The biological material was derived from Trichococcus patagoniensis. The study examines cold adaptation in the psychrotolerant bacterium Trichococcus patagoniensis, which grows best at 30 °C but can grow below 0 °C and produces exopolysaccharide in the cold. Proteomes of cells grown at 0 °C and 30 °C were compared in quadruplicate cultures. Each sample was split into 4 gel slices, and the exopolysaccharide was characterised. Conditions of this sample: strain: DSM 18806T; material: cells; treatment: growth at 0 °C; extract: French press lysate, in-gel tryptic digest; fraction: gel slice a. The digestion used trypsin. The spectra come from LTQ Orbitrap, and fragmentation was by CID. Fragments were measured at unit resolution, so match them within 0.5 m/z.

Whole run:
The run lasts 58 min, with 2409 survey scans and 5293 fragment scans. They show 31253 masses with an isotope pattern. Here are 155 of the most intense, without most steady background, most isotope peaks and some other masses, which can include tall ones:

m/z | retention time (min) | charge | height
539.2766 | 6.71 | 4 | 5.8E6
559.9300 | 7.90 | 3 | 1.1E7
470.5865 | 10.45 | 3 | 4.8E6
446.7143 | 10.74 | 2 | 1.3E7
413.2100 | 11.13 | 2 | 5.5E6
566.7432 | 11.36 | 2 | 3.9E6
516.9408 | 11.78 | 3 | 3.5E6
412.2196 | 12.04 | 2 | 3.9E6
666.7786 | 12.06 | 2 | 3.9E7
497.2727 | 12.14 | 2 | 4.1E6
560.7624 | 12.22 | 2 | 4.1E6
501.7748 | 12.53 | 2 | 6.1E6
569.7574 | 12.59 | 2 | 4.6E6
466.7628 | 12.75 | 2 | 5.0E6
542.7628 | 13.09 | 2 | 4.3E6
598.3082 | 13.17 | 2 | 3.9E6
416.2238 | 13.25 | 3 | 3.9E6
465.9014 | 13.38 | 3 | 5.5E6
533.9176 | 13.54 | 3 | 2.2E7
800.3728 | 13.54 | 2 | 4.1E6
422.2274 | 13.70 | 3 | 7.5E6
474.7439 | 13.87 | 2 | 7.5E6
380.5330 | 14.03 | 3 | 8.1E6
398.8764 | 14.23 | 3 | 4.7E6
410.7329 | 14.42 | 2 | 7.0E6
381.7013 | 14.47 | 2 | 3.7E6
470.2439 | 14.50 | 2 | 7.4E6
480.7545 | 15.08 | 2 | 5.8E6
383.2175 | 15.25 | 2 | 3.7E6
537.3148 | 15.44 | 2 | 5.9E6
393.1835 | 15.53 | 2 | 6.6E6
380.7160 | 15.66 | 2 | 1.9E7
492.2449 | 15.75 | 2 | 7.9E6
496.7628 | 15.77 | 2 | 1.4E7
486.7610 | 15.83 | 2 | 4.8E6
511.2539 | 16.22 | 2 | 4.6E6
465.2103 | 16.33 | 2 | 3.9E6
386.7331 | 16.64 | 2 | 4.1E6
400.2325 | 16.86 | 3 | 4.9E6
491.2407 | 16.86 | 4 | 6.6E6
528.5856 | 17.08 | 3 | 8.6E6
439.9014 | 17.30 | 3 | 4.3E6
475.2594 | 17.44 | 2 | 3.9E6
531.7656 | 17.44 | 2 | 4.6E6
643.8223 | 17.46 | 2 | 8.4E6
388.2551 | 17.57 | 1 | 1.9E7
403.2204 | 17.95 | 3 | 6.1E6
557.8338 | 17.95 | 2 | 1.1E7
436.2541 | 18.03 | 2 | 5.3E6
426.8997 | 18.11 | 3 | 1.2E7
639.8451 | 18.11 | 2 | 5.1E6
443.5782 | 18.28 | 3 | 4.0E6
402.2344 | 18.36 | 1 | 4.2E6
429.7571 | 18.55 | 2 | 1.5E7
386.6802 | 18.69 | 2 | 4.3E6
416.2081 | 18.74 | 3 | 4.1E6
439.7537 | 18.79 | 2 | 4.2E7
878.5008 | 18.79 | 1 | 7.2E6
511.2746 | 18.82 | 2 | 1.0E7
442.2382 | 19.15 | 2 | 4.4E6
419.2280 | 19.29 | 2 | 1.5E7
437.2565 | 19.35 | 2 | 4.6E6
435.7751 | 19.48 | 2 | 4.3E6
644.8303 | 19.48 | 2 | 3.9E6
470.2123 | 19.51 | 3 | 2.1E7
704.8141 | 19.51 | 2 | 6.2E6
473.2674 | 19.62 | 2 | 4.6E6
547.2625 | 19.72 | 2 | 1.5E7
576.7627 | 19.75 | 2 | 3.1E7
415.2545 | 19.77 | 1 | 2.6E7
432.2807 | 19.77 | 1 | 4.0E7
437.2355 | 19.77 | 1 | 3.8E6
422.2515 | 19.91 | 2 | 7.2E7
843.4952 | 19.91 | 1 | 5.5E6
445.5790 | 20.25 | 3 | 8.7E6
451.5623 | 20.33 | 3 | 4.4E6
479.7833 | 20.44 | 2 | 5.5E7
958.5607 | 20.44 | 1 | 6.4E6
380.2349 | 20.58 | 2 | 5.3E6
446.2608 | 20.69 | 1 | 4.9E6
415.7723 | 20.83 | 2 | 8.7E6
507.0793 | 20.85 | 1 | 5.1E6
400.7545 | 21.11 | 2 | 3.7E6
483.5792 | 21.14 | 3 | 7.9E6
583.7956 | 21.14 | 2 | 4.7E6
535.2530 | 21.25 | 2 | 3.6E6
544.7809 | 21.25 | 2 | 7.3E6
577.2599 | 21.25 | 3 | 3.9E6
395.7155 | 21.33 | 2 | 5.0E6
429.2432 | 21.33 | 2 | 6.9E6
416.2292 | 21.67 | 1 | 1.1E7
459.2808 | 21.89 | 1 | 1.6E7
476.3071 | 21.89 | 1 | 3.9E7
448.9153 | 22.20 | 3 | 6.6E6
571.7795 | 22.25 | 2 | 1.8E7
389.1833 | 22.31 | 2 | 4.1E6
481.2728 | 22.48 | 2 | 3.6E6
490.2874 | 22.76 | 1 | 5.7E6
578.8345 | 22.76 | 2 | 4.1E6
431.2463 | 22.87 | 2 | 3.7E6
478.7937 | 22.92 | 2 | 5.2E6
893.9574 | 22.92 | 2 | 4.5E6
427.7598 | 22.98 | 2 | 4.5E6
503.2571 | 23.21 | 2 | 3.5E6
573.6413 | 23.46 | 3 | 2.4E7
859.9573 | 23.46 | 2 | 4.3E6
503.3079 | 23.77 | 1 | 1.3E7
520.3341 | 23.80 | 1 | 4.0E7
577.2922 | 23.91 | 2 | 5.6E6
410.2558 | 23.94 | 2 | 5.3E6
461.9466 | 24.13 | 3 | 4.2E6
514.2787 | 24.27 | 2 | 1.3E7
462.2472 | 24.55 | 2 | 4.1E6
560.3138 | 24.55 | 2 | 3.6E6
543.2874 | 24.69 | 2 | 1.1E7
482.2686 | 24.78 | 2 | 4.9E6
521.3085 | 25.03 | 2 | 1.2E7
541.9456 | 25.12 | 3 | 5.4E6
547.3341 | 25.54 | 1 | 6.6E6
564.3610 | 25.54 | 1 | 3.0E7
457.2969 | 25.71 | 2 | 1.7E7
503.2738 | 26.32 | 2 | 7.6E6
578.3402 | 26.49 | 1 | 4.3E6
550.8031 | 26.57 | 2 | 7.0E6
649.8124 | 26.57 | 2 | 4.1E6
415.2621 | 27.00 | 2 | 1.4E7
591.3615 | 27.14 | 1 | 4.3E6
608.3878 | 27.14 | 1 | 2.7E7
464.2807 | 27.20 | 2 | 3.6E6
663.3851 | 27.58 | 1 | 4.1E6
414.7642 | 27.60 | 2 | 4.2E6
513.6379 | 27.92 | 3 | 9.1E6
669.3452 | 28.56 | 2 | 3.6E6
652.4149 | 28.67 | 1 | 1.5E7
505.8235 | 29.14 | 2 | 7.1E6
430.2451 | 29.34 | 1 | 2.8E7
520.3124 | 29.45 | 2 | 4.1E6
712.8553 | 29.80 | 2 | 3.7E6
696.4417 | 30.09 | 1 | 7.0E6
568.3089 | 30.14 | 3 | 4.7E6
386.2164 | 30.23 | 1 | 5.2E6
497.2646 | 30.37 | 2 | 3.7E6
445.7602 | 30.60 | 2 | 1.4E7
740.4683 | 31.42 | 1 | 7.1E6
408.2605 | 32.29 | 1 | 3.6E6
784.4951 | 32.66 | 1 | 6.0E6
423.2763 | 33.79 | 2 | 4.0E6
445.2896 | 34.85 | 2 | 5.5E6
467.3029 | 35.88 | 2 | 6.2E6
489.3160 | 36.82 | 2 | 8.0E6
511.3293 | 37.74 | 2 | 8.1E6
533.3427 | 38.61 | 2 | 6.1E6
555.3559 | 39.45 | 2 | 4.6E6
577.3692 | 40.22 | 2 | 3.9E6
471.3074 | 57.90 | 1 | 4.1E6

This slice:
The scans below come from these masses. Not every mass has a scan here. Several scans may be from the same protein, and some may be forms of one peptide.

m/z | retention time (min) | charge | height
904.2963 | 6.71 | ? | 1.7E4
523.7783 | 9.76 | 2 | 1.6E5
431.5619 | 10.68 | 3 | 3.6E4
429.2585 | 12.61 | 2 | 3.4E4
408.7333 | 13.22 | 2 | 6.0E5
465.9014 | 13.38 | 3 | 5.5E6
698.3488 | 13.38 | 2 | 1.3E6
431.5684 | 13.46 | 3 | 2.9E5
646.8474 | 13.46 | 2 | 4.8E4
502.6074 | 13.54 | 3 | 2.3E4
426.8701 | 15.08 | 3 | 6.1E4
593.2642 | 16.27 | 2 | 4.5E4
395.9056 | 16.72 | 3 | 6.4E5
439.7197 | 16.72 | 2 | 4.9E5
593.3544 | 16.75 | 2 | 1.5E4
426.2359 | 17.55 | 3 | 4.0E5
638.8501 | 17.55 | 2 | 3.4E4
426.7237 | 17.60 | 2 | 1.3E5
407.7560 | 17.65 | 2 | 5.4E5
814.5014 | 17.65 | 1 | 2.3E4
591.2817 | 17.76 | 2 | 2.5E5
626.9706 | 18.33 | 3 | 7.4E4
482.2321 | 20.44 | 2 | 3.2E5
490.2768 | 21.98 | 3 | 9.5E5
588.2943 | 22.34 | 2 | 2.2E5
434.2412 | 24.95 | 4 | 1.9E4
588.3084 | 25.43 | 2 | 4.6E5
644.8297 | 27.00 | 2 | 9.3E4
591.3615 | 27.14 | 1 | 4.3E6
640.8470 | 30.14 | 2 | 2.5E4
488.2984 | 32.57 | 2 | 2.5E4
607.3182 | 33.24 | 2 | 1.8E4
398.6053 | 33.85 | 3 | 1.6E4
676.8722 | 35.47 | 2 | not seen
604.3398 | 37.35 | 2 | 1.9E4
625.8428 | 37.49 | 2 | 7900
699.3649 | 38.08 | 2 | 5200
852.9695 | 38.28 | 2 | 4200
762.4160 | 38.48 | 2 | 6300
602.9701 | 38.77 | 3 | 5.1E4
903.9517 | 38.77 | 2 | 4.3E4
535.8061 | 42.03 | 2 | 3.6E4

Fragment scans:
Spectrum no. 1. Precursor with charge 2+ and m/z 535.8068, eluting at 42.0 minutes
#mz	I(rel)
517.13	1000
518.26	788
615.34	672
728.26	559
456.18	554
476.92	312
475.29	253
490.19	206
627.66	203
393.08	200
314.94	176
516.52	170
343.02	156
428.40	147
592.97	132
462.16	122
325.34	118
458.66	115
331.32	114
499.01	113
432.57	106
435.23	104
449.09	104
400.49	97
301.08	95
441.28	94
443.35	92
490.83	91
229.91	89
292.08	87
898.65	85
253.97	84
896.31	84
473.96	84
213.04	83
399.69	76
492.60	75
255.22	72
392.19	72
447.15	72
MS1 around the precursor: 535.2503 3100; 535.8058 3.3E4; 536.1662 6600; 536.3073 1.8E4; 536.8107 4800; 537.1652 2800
Call: N[Deamidated]GGILPMVIR - probable
Protein: Aconitate hydratase (C8U37_101223, A0A2T5IRD3)
Ions assigned: 518.26 -> y4; 615.34 -> y5; 728.26 -> y6; 456.18 -> b5; 343.02 -> b4; 229.91 -> b3; 898.65 -> y8; 896.31 -> b9; 213.04 -> b3-NH3

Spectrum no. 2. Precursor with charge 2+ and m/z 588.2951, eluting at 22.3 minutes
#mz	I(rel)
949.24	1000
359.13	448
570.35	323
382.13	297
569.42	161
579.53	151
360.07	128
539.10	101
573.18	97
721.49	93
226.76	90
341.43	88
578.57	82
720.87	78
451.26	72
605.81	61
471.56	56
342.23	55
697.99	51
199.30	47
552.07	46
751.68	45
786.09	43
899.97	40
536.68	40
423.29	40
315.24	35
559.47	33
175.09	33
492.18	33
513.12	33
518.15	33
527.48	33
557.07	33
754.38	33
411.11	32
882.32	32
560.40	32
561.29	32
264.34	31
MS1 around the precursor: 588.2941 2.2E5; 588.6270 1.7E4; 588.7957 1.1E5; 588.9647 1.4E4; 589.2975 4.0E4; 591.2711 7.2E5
Call: LIDLDNSEEK - secure
Protein: site-specific DNA-methyltransferase (adenine-specific) (C8U37_11466, A0A2T5IHK9)
Ions assigned: 949.24 -> y8; 570.35 -> b5; 226.76 -> b2; 552.07 -> b5-H2O; 882.32 -> b8-H2O

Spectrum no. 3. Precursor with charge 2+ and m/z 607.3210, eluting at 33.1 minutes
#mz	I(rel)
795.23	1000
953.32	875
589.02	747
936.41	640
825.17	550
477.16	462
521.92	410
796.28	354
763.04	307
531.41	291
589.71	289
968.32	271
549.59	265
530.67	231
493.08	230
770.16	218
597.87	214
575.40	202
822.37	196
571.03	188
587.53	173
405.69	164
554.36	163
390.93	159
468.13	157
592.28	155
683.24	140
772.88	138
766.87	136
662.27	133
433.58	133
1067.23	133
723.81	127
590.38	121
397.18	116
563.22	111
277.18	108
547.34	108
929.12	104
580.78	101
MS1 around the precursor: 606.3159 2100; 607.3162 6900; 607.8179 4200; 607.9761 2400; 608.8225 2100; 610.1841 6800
Call: FIQM[Oxidation]FADVVK - probable
Protein: Pyruvate, phosphate dikinase (C8U37_10580, A0A2T5IMY6)
Ions assigned: 953.32 -> y8; 825.17 -> y7; 477.16 -> y8(2+); 531.41 -> y5; 968.32 -> b8; 683.24 -> b5; 1067.23 -> b9

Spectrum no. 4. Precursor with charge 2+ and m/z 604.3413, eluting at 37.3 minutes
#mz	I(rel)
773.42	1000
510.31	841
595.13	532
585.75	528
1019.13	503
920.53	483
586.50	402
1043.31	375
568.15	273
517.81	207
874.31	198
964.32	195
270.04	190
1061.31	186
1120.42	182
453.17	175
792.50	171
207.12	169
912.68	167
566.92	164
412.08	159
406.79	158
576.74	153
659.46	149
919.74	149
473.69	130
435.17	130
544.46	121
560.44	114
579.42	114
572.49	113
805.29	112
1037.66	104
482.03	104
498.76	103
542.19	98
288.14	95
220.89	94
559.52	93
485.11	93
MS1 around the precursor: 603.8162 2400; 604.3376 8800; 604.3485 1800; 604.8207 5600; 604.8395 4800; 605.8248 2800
Call: STVFNQLTGLK - probable
Protein: Ferrous iron transport protein B (C8U37_10876, A0A2T5IL21)
Ions assigned: 773.42 -> y7; 510.31 -> y9(2+); 595.13 -> prec-H2O(2+); 1019.13 -> y9; 920.53 -> y8; 1043.31 -> b10-H2O; 874.31 -> b8-NH3; 270.04 -> b3-H2O; 1061.31 -> b10; 1120.42 -> y10; 659.46 -> y6; 435.17 -> b4; 288.14 -> b3

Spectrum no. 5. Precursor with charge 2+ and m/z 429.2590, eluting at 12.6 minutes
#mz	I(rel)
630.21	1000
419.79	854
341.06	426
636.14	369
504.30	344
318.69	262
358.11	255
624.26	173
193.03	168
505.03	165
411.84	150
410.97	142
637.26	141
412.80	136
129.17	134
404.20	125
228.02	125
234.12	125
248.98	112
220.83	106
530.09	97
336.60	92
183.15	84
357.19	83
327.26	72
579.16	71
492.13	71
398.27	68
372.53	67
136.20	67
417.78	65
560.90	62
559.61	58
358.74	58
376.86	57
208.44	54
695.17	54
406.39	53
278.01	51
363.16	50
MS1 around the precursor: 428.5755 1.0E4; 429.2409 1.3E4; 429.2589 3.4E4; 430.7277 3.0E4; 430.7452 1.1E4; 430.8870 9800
Call: none found

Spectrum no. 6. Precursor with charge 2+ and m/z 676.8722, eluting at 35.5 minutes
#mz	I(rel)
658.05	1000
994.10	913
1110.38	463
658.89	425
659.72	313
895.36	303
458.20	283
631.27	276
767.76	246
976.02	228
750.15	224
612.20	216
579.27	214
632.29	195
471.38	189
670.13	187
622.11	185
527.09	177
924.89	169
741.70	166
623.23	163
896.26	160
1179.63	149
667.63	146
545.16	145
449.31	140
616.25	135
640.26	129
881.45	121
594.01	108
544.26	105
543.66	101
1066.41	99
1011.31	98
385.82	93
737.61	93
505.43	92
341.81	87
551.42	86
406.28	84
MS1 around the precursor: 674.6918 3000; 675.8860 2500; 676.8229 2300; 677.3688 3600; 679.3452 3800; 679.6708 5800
Call: LEVDPDLIVPDK - uncertain
Protein: UvrABC system protein A (uvrA, A0A2T5IMH8), if the peptide is right
Ions assigned: 1110.38 -> y10; 895.36 -> b8; 458.20 -> y4; 667.63 -> prec-H2O(2+); 1011.31 -> y9

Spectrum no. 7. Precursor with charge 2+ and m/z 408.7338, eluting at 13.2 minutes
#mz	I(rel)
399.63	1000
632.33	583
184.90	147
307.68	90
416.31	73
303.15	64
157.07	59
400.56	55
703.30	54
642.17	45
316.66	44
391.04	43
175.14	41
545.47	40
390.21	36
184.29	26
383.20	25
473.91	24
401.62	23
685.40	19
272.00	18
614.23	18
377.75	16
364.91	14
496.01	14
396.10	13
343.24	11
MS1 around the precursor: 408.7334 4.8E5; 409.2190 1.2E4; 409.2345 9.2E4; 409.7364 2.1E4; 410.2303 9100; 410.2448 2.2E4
Call: LASELQR - secure
Protein: UvrABC system protein A (uvrA, A0A2T5IMH8)
Ions assigned: 399.63 -> prec-H2O(2+); 632.33 -> y5; 184.90 -> b2; 307.68 -> y5-H2O(2+); 416.31 -> y3; 303.15 -> y2; 703.30 -> y6; 642.17 -> b6; 316.66 -> y5(2+); 175.14 -> y1; 545.47 -> y4; 383.20 -> b4-H2O

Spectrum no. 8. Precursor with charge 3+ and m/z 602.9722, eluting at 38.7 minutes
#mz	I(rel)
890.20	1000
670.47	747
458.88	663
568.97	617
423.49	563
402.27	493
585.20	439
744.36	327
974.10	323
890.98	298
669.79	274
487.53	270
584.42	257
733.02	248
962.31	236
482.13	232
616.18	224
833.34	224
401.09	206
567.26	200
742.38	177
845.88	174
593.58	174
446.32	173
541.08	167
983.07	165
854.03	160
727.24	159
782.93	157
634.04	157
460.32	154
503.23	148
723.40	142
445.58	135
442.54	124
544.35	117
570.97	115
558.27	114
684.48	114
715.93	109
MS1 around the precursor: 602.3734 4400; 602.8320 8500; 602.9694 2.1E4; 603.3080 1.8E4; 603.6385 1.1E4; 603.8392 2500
Call: DAM[Oxidation]ENGVLAGYPLVDVK - secure
Protein: Elongation factor G (fusA, A0A2T5IP98)
Ions assigned: 890.20 -> y8; 670.47 -> y6; 458.88 -> b9(2+); 568.97 -> b11(2+); 423.49 -> b8(2+); 974.10 -> b10; 487.53 -> b10(2+); 733.02 -> b7; 833.34 -> y7; 634.04 -> b6; 445.58 -> y8(2+); 715.93 -> b7-NH3

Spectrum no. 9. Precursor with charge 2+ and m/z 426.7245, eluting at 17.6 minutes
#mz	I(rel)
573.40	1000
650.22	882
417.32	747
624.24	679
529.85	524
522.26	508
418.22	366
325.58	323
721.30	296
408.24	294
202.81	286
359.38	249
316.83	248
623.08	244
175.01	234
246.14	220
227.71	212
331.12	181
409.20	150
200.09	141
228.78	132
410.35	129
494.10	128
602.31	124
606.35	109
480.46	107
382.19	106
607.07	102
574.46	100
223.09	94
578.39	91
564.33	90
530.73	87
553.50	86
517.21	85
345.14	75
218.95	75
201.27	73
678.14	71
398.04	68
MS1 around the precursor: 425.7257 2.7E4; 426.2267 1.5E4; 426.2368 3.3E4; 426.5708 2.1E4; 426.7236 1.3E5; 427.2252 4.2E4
Call: MAQYLAR - secure
Protein: DNA polymerase III PolC-type (polC, A0A2T5IK89)
Ions assigned: 650.22 -> y5; 417.32 -> prec-H2O(2+); 522.26 -> y4; 325.58 -> y5(2+); 721.30 -> y6; 202.81 -> b2; 359.38 -> y3; 175.01 -> y1 or a2; 246.14 -> y2; 331.12 -> b3; 494.10 -> b4; 607.07 -> b5; 678.14 -> b6

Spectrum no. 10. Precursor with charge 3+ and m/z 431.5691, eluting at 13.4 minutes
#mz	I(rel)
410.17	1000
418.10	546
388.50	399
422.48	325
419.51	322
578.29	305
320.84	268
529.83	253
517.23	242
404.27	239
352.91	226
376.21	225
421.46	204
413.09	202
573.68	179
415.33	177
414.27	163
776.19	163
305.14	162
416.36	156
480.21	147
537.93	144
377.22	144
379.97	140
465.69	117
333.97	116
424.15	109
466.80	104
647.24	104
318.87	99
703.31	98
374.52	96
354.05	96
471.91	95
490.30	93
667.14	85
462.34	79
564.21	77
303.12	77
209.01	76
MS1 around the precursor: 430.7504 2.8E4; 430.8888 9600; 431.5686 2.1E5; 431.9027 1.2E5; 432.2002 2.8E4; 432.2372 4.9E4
Call: M[Oxidation]SVQKDAVLSAK - secure
Protein: Pyruvate, phosphate dikinase (C8U37_10580, A0A2T5IMY6)
Ions assigned: 418.10 -> y4; 388.50 -> b7(2+); 517.23 -> y5; 352.91 -> b6(2+); 573.68 -> b11(2+) or y11(2+); 776.19 -> b7; 305.14 -> y3; 480.21 -> y9(2+); 333.97 -> b3; 703.31 -> y7; 462.34 -> b4; 564.21 -> y11-H2O(2+)

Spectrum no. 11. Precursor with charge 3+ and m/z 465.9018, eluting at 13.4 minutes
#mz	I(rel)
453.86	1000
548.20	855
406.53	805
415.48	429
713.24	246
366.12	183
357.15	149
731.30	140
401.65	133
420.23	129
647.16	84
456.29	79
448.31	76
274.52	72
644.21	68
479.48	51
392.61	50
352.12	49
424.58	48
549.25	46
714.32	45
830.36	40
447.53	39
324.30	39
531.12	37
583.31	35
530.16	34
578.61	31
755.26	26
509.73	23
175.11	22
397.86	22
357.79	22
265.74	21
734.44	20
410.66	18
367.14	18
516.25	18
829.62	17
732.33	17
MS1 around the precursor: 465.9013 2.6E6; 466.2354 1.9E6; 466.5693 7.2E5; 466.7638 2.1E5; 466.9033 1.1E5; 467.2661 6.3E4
Call: ETFRQSVQSEGK - secure
Protein: Elongation factor G (fusA, A0A2T5IP98)
Ions assigned: 548.20 -> y5; 366.12 -> b6-H2O(2+); 731.30 -> b6-H2O; 420.23 -> y4; 647.16 -> y6; 644.21 -> b5-H2O; 424.58 -> b7(2+); 549.25 -> y5 13C; 830.36 -> b7-H2O; 324.30 -> y6(2+); 531.12 -> y5-NH3; 583.31 -> y10(2+); 530.16 -> y5-H2O; 509.73 -> y9(2+); 734.44 -> y7

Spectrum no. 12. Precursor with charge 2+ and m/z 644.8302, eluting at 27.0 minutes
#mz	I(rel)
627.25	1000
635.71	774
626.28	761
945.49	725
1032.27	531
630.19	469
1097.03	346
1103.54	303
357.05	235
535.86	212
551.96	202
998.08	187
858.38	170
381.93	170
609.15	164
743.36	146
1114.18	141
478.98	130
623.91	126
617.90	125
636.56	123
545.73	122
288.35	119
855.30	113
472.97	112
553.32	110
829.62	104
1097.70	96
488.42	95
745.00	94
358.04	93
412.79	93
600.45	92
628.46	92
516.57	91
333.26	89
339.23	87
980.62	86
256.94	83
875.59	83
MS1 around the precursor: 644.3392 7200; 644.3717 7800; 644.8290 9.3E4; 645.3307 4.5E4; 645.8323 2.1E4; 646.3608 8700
Call: ANASSDLNELVR - secure
Protein: Transcriptional regulatory protein LevR (C8U37_10880, A0A2T5IL34)
Ions assigned: 635.71 -> prec-H2O(2+); 945.49 -> y8; 1032.27 -> y9; 630.19 -> y5; 1103.54 -> y10; 858.38 -> y7; 609.15 -> y11(2+); 743.36 -> y6; 256.94 -> b3

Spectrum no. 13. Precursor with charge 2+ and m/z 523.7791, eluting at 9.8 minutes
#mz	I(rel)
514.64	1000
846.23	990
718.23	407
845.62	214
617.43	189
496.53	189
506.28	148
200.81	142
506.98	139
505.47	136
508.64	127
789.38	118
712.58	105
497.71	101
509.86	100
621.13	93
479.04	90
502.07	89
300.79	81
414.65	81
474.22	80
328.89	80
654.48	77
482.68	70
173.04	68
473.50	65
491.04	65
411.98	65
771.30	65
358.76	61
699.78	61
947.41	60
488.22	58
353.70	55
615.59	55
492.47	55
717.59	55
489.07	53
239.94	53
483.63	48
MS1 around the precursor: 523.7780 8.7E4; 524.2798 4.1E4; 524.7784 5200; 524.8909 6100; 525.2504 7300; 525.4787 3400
Call: VTGATENNLK - secure
Protein: UvrABC system protein A (uvrA, A0A2T5IMH8)
Ions assigned: 514.64 -> prec-H2O(2+); 846.23 -> y8; 718.23 -> y6; 617.43 -> y5; 200.81 -> b2; 789.38 -> y7; 414.65 -> y8-H2O(2+); 474.22 -> y9(2+); 328.89 -> b4; 173.04 -> a2; 411.98 -> b5-H2O; 771.30 -> y7-H2O; 947.41 -> y9; 488.22 -> y4; 239.94 -> b3-H2O

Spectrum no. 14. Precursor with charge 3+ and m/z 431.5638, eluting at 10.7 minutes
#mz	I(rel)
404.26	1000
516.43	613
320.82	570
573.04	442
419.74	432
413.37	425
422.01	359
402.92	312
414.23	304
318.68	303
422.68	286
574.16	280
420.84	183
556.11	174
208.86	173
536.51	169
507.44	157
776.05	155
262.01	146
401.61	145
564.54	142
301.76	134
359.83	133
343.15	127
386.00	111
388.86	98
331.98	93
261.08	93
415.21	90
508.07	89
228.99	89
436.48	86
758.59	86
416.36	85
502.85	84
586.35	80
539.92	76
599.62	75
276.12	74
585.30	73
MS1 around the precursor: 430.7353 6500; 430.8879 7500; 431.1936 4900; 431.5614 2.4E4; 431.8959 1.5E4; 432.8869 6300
Call: FNNKTNGITQR - secure
Protein: Alpha-1,4 glucan phosphorylase (C8U37_105122, A0A2T5IN29)
Ions assigned: 404.26 -> y3; 516.43 -> y9(2+); 573.04 -> y10(2+); 262.01 -> b2; 388.86 -> b7(2+)

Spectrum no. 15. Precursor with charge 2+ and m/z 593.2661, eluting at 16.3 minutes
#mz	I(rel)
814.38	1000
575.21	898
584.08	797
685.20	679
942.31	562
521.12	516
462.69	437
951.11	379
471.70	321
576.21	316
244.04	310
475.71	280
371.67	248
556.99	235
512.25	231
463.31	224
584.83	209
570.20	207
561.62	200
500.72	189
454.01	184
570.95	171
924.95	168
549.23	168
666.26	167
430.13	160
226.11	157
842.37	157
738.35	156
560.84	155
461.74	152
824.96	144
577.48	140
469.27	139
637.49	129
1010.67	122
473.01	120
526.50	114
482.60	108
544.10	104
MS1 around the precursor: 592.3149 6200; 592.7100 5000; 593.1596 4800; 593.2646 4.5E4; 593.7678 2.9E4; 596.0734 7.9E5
Call: GSVQEDTFM[Oxidation]R - secure
Protein: DNA polymerase III PolC-type (polC, A0A2T5IK89)
Ions assigned: 814.38 -> y6; 584.08 -> prec-H2O(2+); 685.20 -> y5; 942.31 -> y7; 521.12 -> y8(2+); 471.70 -> y7(2+); 244.04 -> b3; 570.20 -> y4; 226.11 -> b3-H2O; 469.27 -> y3

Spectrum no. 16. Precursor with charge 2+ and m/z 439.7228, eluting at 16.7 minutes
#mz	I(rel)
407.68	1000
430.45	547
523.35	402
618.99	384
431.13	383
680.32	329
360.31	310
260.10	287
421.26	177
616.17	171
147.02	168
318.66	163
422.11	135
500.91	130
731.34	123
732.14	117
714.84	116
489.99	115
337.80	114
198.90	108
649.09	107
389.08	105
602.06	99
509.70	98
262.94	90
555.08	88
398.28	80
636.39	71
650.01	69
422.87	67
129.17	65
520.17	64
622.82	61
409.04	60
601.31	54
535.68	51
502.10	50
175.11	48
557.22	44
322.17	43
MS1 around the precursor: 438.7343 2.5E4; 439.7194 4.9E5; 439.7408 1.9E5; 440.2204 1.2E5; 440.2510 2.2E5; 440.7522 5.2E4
Call: M[Oxidation]DNLEIK - probable
Protein: DNA topoisomerase 4 subunit A (parC, A0A2T5IKW7)
Ions assigned: 430.45 -> prec-H2O(2+); 618.99 -> b5; 260.10 -> y2; 616.17 -> y5; 147.02 -> y1; 731.34 -> y6; 489.99 -> b4; 389.08 -> y3; 602.06 -> b5-NH3; 262.94 -> b2

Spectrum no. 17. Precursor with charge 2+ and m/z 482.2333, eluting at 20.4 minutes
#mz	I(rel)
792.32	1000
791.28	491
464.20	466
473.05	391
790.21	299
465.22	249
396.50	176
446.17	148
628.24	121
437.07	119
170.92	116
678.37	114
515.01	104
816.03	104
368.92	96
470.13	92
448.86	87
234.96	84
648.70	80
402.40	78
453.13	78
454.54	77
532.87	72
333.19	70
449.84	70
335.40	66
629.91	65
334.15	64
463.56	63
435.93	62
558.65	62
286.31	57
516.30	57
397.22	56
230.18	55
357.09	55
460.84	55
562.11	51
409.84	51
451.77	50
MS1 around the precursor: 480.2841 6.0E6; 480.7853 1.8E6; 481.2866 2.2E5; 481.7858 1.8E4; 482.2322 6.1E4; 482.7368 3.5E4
Call: not identified

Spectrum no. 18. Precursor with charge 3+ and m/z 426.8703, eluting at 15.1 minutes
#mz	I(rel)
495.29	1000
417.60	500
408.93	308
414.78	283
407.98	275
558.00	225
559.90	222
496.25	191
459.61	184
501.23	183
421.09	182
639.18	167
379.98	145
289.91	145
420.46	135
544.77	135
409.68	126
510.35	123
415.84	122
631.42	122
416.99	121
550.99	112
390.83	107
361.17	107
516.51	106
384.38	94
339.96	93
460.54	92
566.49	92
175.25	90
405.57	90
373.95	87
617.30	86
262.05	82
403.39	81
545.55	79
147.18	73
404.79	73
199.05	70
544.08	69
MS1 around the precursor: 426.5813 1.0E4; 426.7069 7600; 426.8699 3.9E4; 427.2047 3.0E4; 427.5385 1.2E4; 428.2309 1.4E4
Call: C[Carbamidomethyl]EAC[Carbamidomethyl]RGDGILK - secure
Protein: UvrABC system protein A (uvrA, A0A2T5IMH8)
Ions assigned: 495.29 -> y9(2+); 559.90 -> y10(2+); 459.61 -> y8(2+); 421.09 -> prec-H2O(3+); 379.98 -> y7(2+); 289.91 -> b2; 510.35 -> b9(2+); 361.17 -> b3; 262.05 -> a2; 147.18 -> y1

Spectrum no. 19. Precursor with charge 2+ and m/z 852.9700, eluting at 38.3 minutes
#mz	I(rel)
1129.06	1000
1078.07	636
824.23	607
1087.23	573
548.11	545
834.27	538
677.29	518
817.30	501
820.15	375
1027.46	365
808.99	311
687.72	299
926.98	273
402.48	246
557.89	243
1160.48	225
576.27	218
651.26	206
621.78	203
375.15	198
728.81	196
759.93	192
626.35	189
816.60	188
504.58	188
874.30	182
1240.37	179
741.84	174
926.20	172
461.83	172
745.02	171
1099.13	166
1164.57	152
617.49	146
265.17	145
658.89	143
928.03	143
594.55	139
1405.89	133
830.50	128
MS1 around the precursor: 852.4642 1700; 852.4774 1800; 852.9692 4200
Call: TIDM[Oxidation]VTTPIVLETVR via the M+1 peak - secure
Protein: Transcriptional regulatory protein LevR (C8U37_10880, A0A2T5IL34)
Ions assigned: 677.29 -> b6; 1027.46 -> y9; 576.27 -> b5; 375.15 -> y3; 617.49 -> y5

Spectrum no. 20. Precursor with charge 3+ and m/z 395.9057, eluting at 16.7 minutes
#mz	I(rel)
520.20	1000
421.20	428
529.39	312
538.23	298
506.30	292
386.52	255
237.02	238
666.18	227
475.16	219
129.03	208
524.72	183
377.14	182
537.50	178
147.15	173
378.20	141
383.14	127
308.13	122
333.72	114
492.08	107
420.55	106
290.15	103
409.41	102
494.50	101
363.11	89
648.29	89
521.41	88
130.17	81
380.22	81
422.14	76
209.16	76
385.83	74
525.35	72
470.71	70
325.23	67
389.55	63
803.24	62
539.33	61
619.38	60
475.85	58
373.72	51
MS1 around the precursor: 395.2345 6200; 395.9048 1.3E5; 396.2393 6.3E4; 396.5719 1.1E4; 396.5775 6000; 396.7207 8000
Call: HVAIVKEYVK - secure
Protein: Aconitate hydratase (C8U37_101223, A0A2T5IRD3)
Ions assigned: 520.20 -> b5 or b9(2+); 421.20 -> b4; 538.23 -> y4; 237.02 -> b2; 666.18 -> y5; 475.16 -> y8(2+); 129.03 -> y1-H2O; 524.72 -> y9(2+); 147.15 -> y1; 383.14 -> y6(2+); 308.13 -> b3; 333.72 -> y5(2+); 290.15 -> b3-H2O; 409.41 -> y3; 648.29 -> b6; 380.22 -> b7-H2O(2+); 422.14 -> b4 13C; 209.16 -> a2; 470.71 -> b8(2+); 539.33 -> y4 13C

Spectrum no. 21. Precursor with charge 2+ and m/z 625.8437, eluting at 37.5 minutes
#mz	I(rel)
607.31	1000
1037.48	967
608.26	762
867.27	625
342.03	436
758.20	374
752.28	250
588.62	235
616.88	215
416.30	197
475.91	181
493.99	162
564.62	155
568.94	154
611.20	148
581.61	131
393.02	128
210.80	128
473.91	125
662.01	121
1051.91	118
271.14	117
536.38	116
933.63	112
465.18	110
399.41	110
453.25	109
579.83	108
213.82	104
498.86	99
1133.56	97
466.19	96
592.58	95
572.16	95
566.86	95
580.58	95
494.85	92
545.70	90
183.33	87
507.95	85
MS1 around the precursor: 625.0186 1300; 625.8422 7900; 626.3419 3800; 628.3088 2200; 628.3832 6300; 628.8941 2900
Call: NVGLDYLTLSR - secure
Protein: UvrABC system protein A (uvrA, A0A2T5IMH8)
Ions assigned: 1037.48 -> y9; 867.27 -> y7; 758.20 -> b7-NH3; 752.28 -> y6; 616.88 -> prec-H2O(2+); 475.91 -> y4; 568.94 -> y10(2+); 662.01 -> b6; 271.14 -> b3; 213.82 -> b2; 572.16 -> y5-NH3

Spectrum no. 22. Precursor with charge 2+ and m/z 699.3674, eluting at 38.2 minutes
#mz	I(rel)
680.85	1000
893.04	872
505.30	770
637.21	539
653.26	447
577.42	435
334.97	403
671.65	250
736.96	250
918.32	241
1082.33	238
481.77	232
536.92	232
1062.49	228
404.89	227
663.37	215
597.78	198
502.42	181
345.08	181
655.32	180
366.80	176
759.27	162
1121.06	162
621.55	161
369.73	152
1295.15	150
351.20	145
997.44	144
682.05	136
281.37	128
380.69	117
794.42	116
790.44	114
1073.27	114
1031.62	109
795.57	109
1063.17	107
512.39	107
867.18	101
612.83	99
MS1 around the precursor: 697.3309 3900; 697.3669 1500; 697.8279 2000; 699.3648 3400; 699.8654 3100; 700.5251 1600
Call: [Gln->pyro-Glu]-QALALGAEGVGLC[Carbamidomethyl]R - secure
Protein: Pyruvate, phosphate dikinase (C8U37_10580, A0A2T5IMY6)
Ions assigned: 893.04 -> b10; 334.97 -> y2; 736.96 -> b8; 918.32 -> y9; 536.92 -> b6; 366.80 -> b4; 1063.17 -> b12

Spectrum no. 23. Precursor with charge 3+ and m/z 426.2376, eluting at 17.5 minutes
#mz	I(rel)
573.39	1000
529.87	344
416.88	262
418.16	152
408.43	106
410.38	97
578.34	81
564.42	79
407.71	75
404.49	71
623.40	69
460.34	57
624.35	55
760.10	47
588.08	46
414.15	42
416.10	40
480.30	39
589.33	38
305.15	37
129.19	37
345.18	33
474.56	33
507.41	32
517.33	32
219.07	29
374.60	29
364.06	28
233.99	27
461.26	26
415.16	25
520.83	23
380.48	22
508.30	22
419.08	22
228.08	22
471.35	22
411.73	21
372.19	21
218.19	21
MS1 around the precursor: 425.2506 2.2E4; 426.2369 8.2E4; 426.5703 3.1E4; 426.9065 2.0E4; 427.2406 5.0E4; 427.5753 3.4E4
Compared with scan 10, the neutral mass is about 15.99 Da lighter. Recurring here: scan 10's y3, y4, y5 and y9(2+). Moved by the same mass, divided by the ion's charge: that scan's b6(2+) to 345.18.
Call: MSVQKDAVLSAK - secure
Protein: Pyruvate, phosphate dikinase (C8U37_10580, A0A2T5IMY6)
Ions assigned: 573.39 -> y11(2+); 529.87 -> y10(2+); 418.16 -> y4; 480.30 -> y9(2+); 305.15 -> y3; 345.18 -> b6(2+); 517.33 -> y5; 219.07 -> b2; 419.08 -> y4 13C; 218.19 -> y2

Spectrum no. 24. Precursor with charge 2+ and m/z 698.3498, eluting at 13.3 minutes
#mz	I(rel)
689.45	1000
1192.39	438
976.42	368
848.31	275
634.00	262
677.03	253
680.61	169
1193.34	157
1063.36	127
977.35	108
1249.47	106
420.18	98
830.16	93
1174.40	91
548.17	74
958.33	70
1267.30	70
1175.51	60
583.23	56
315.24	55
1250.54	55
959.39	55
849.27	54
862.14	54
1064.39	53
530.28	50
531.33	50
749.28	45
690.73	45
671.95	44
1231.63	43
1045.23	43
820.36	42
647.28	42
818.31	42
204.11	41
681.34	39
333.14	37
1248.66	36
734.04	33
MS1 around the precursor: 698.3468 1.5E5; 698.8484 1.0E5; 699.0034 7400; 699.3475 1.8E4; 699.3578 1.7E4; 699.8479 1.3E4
Same neutral mass as scan 11, at another charge and at about the same time. The peaks in common include scan 11's y4, y5, y6 and y10(2+).
Call: ETFRQSVQSEGK - secure
Protein: Elongation factor G (fusA, A0A2T5IP98)
Ions assigned: 689.45 -> prec-H2O(2+); 1192.39 -> b10; 976.42 -> b8; 848.31 -> b7; 634.00 -> y11(2+); 1193.34 -> b10 13C; 1063.36 -> b9; 977.35 -> b8 13C; 1249.47 -> b11; 420.18 -> y4; 1174.40 -> b10-H2O; 548.17 -> y5; 958.33 -> b8-H2O; 583.23 -> y10(2+); 1250.54 -> b11 13C; 849.27 -> b7 13C; 1064.39 -> b9 13C; 530.28 -> y5-H2O; 749.28 -> b6; 820.36 -> a7; 647.28 -> y6; 204.11 -> y2; 333.14 -> y3; 1248.66 -> y11-H2O

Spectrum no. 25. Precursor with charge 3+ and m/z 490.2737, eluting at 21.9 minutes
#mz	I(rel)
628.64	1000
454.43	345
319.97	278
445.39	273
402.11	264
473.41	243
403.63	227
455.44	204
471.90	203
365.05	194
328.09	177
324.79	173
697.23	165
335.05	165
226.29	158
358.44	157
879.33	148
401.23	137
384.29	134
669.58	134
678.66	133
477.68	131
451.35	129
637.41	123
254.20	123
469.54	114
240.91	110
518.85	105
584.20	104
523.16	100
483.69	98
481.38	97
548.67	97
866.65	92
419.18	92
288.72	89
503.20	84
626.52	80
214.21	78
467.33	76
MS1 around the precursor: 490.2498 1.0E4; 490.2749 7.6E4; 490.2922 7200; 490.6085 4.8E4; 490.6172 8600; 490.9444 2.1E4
Call: no peptide assigned

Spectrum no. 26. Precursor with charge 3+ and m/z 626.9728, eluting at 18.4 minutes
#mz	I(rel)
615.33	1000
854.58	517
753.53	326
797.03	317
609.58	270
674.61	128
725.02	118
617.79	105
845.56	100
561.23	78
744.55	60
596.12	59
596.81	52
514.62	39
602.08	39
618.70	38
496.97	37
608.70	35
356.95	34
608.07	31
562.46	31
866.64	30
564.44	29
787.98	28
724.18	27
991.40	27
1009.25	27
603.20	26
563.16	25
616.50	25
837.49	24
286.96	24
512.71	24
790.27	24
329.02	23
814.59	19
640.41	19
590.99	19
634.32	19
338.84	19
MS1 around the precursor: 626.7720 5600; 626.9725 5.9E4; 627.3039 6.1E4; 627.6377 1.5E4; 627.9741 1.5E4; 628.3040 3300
Call: GNDSGTGVAFTRNPATGEK - secure
Protein: Pyruvate, phosphate dikinase (C8U37_10580, A0A2T5IMY6)
Ions assigned: 854.58 -> y17(2+); 753.53 -> y15(2+); 797.03 -> y16(2+); 674.61 -> y13(2+); 725.02 -> y14(2+); 845.56 -> y17-H2O(2+); 286.96 -> b3

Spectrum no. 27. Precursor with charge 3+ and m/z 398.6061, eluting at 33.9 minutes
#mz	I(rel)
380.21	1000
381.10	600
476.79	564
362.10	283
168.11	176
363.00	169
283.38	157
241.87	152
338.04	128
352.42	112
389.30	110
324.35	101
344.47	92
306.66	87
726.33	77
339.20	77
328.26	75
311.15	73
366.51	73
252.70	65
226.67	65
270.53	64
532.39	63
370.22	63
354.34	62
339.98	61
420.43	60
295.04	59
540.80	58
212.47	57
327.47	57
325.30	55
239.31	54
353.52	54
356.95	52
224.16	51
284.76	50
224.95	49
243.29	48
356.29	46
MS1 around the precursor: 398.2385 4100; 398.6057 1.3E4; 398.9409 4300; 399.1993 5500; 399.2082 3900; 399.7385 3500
Call: LQILAPIIKGK - secure
Protein: UvrABC system protein A (uvrA, A0A2T5IMH8)
Ions assigned: 476.79 -> y9(2+); 328.26 -> y6(2+); 420.43 -> y8(2+); 540.80 -> y10(2+); 224.16 -> b2-H2O

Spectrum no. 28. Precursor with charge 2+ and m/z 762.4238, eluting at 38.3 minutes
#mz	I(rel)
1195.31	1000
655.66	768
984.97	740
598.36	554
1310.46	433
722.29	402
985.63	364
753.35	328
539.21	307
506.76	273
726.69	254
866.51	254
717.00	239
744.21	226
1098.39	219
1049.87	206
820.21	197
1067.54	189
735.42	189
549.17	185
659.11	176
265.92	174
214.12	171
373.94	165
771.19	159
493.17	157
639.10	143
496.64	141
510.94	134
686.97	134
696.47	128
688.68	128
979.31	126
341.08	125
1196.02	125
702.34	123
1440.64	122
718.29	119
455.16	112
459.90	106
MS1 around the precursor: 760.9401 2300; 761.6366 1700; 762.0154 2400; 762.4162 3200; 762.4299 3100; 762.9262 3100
Call: NVDPLPVMIAQAQK - probable
Protein: CoA-disulfide reductase (C8U37_1024, A0A2T5IQ00)
Ions assigned: 1195.31 -> y11; 655.66 -> y12(2+); 598.36 -> y11(2+); 1310.46 -> y12; 985.63 -> y9; 753.35 -> prec-H2O(2+); 539.21 -> b5; 866.51 -> b8; 1098.39 -> y10; 735.42 -> b7; 214.12 -> b2; 493.17 -> y9(2+); 696.47 -> y13-H2O(2+); 979.31 -> b9; 718.29 -> b7-NH3

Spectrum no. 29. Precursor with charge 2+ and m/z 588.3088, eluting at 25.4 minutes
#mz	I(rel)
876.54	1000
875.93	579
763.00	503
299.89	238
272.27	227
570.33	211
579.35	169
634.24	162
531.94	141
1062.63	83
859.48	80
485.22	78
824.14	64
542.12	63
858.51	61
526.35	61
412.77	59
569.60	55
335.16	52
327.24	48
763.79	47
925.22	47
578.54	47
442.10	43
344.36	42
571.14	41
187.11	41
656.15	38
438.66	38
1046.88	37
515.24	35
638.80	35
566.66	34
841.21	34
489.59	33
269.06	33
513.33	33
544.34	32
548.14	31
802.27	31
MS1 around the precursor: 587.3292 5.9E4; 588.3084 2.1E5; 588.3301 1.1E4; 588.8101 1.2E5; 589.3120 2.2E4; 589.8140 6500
Call: LWIENNATSK - secure
Protein: site-specific DNA-methyltransferase (adenine-specific) (C8U37_11466, A0A2T5IHK9)
Ions assigned: 876.54 -> y8; 763.00 -> y7; 299.89 -> b2; 272.27 -> a2; 579.35 -> prec-H2O(2+); 634.24 -> y6; 531.94 -> y9(2+); 1062.63 -> y9; 859.48 -> y8-NH3; 542.12 -> b4; 858.51 -> y8-H2O; 335.16 -> y3; 656.15 -> b5; 438.66 -> y8(2+); 841.21 -> b7

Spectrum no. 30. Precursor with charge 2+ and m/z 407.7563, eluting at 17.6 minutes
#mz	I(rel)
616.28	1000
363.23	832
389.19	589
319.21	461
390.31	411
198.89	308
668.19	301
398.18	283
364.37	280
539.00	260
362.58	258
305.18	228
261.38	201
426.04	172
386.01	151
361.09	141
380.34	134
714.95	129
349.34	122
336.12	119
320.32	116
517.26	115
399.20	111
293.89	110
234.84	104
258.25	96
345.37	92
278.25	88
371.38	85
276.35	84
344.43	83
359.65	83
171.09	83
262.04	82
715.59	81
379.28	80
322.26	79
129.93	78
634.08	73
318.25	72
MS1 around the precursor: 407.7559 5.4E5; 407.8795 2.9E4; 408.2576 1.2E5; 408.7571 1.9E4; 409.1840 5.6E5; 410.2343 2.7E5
Call: VVGAVIEK - probable
Protein: 8-oxo-dGTP diphosphatase (C8U37_105116, A0A2T5IN19)
Ions assigned: 616.28 -> y6; 389.19 -> y3; 198.89 -> b2; 668.19 -> b7; 539.00 -> b6; 426.04 -> b5; 171.09 -> a2; 129.93 -> y1-NH3

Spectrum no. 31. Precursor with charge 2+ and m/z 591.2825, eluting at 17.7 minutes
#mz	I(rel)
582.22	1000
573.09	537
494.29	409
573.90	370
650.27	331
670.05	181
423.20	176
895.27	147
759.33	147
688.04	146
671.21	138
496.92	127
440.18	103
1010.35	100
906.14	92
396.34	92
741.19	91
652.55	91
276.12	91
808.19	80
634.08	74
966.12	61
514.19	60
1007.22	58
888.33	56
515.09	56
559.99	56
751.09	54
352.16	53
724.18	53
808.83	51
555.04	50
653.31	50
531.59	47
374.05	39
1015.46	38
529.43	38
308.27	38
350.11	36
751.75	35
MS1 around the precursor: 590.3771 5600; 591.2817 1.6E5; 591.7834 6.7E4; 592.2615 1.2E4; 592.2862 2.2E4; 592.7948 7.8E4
Call: GNDSGTGVAFTR - secure
Protein: Pyruvate, phosphate dikinase (C8U37_10580, A0A2T5IMY6)
Ions assigned: 582.22 -> prec-H2O(2+); 494.29 -> y4; 650.27 -> y6; 670.05 -> b8-H2O; 423.20 -> y3; 895.27 -> y9; 759.33 -> b9; 688.04 -> b8; 1010.35 -> y10; 906.14 -> b10; 741.19 -> b9-H2O; 276.12 -> y2; 808.19 -> y8; 514.19 -> b6-H2O; 1007.22 -> b11; 888.33 -> b10-H2O; 751.09 -> y7; 374.05 -> b4

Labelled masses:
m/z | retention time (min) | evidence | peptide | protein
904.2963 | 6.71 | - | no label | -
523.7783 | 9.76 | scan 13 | VTGATENNLK | uvrA
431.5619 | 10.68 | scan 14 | FNNKTNGITQR | Alpha-1,4 glucan phosphorylase (A0A2T5IN29)
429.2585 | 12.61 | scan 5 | no label | -
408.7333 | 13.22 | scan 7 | LASELQR | uvrA
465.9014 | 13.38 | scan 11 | ETFRQSVQSEGK | fusA
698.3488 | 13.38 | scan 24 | ETFRQSVQSEGK | fusA
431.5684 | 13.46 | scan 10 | M[Oxidation]SVQKDAVLSAK | Pyruvate, phosphate dikinase (A0A2T5IMY6)
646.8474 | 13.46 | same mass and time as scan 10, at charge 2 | M[Oxidation]SVQKDAVLSAK | Pyruvate, phosphate dikinase (A0A2T5IMY6)
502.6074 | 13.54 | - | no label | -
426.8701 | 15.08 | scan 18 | C[Carbamidomethyl]EAC[Carbamidomethyl]RGDGILK | uvrA
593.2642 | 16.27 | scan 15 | GSVQEDTFM[Oxidation]R | polC
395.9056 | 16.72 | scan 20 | HVAIVKEYVK | Aconitate hydratase (A0A2T5IRD3)
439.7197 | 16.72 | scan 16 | M[Oxidation]DNLEIK | parC
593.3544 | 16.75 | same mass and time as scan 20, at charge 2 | HVAIVKEYVK | Aconitate hydratase (A0A2T5IRD3)
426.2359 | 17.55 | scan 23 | MSVQKDAVLSAK | Pyruvate, phosphate dikinase (A0A2T5IMY6)
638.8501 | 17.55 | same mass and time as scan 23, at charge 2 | MSVQKDAVLSAK | Pyruvate, phosphate dikinase (A0A2T5IMY6)
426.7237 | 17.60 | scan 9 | MAQYLAR | polC
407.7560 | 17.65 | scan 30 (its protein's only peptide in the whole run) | VVGAVIEK | 8-oxo-dGTP diphosphatase (A0A2T5IN19) (rests on one peptide)
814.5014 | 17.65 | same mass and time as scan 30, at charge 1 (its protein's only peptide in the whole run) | VVGAVIEK | 8-oxo-dGTP diphosphatase (A0A2T5IN19) (rests on one peptide)
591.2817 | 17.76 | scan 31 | GNDSGTGVAFTR | Pyruvate, phosphate dikinase (A0A2T5IMY6)
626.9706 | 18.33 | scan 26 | GNDSGTGVAFTRNPATGEK | Pyruvate, phosphate dikinase (A0A2T5IMY6)
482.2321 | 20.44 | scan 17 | no label | -
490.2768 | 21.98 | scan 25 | no label | -
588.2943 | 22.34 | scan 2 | LIDLDNSEEK | site-specific DNA-methyltransferase (adenine-specific) (A0A2T5IHK9)
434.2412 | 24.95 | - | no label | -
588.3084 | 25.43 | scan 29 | LWIENNATSK | site-specific DNA-methyltransferase (adenine-specific) (A0A2T5IHK9)
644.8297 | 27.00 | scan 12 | ANASSDLNELVR | Transcriptional regulatory protein LevR (A0A2T5IL34)
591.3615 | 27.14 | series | likely a PEG-type polymer or detergent, in a series 44.026 Da apart in neutral mass | -
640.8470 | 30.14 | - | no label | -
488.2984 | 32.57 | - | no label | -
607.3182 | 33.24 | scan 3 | FIQM[Oxidation]FADVVK | Pyruvate, phosphate dikinase (A0A2T5IMY6)
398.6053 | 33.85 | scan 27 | LQILAPIIKGK | uvrA
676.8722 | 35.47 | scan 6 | LEVDPDLIVPDK (uncertain) | uvrA, if the peptide is right
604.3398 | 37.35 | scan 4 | STVFNQLTGLK | Ferrous iron transport protein B (A0A2T5IL21)
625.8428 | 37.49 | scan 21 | NVGLDYLTLSR | uvrA
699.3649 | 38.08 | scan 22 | [Gln->pyro-Glu]-QALALGAEGVGLC[Carbamidomethyl]R | Pyruvate, phosphate dikinase (A0A2T5IMY6)
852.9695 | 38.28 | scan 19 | TIDM[Oxidation]VTTPIVLETVR via the M+1 peak | Transcriptional regulatory protein LevR (A0A2T5IL34)
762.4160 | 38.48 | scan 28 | NVDPLPVMIAQAQK | CoA-disulfide reductase (A0A2T5IQ00)
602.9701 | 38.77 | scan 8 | DAM[Oxidation]ENGVLAGYPLVDVK | fusA
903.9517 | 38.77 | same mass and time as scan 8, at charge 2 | DAM[Oxidation]ENGVLAGYPLVDVK | fusA
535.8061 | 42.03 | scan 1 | N[Deamidated]GGILPMVIR | Aconitate hydratase (A0A2T5IRD3)

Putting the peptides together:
- Scans 1 and 20: 2 peptides of Aconitate hydratase (C8U37_101223, A0A2T5IRD3). These scans cover residues 337-346 and 887-896 of its 903 residues.
- Scans 2 and 29: 2 peptides of site-specific DNA-methyltransferase (adenine-specific) (C8U37_11466, A0A2T5IHK9). These scans cover residues 262-271 and 602-611 of its 1176 residues.
- Scans 3, 10, 22, 23, 26 and 31: 5 peptides of Pyruvate, phosphate dikinase (C8U37_10580, A0A2T5IMY6). These scans cover residues 137-146, 248-266, 548-561 and 878-889 of its 889 residues.
- Scans 7, 13, 18, 21 and 27: 5 peptides of UvrABC system protein A (uvrA, A0A2T5IMH8). These scans cover residues 150-160, 472-482, 614-623, 738-748 and 838-844 of its 949 residues. Scan 6 may belong here too.
- Scans 8, 11 and 24: 2 peptides of Elongation factor G (fusA, A0A2T5IP98). These scans cover residues 484-495 and 547-563 of its 696 residues.
- Scans 9 and 15: 2 peptides of DNA polymerase III PolC-type (polC, A0A2T5IK89). These scans cover residues 175-181 and 305-314 of its 1445 residues.
- Scans 12 and 19: 2 peptides of Transcriptional regulatory protein LevR (C8U37_10880, A0A2T5IL34). These scans cover residues 44-55 and 687-701 of its 958 residues.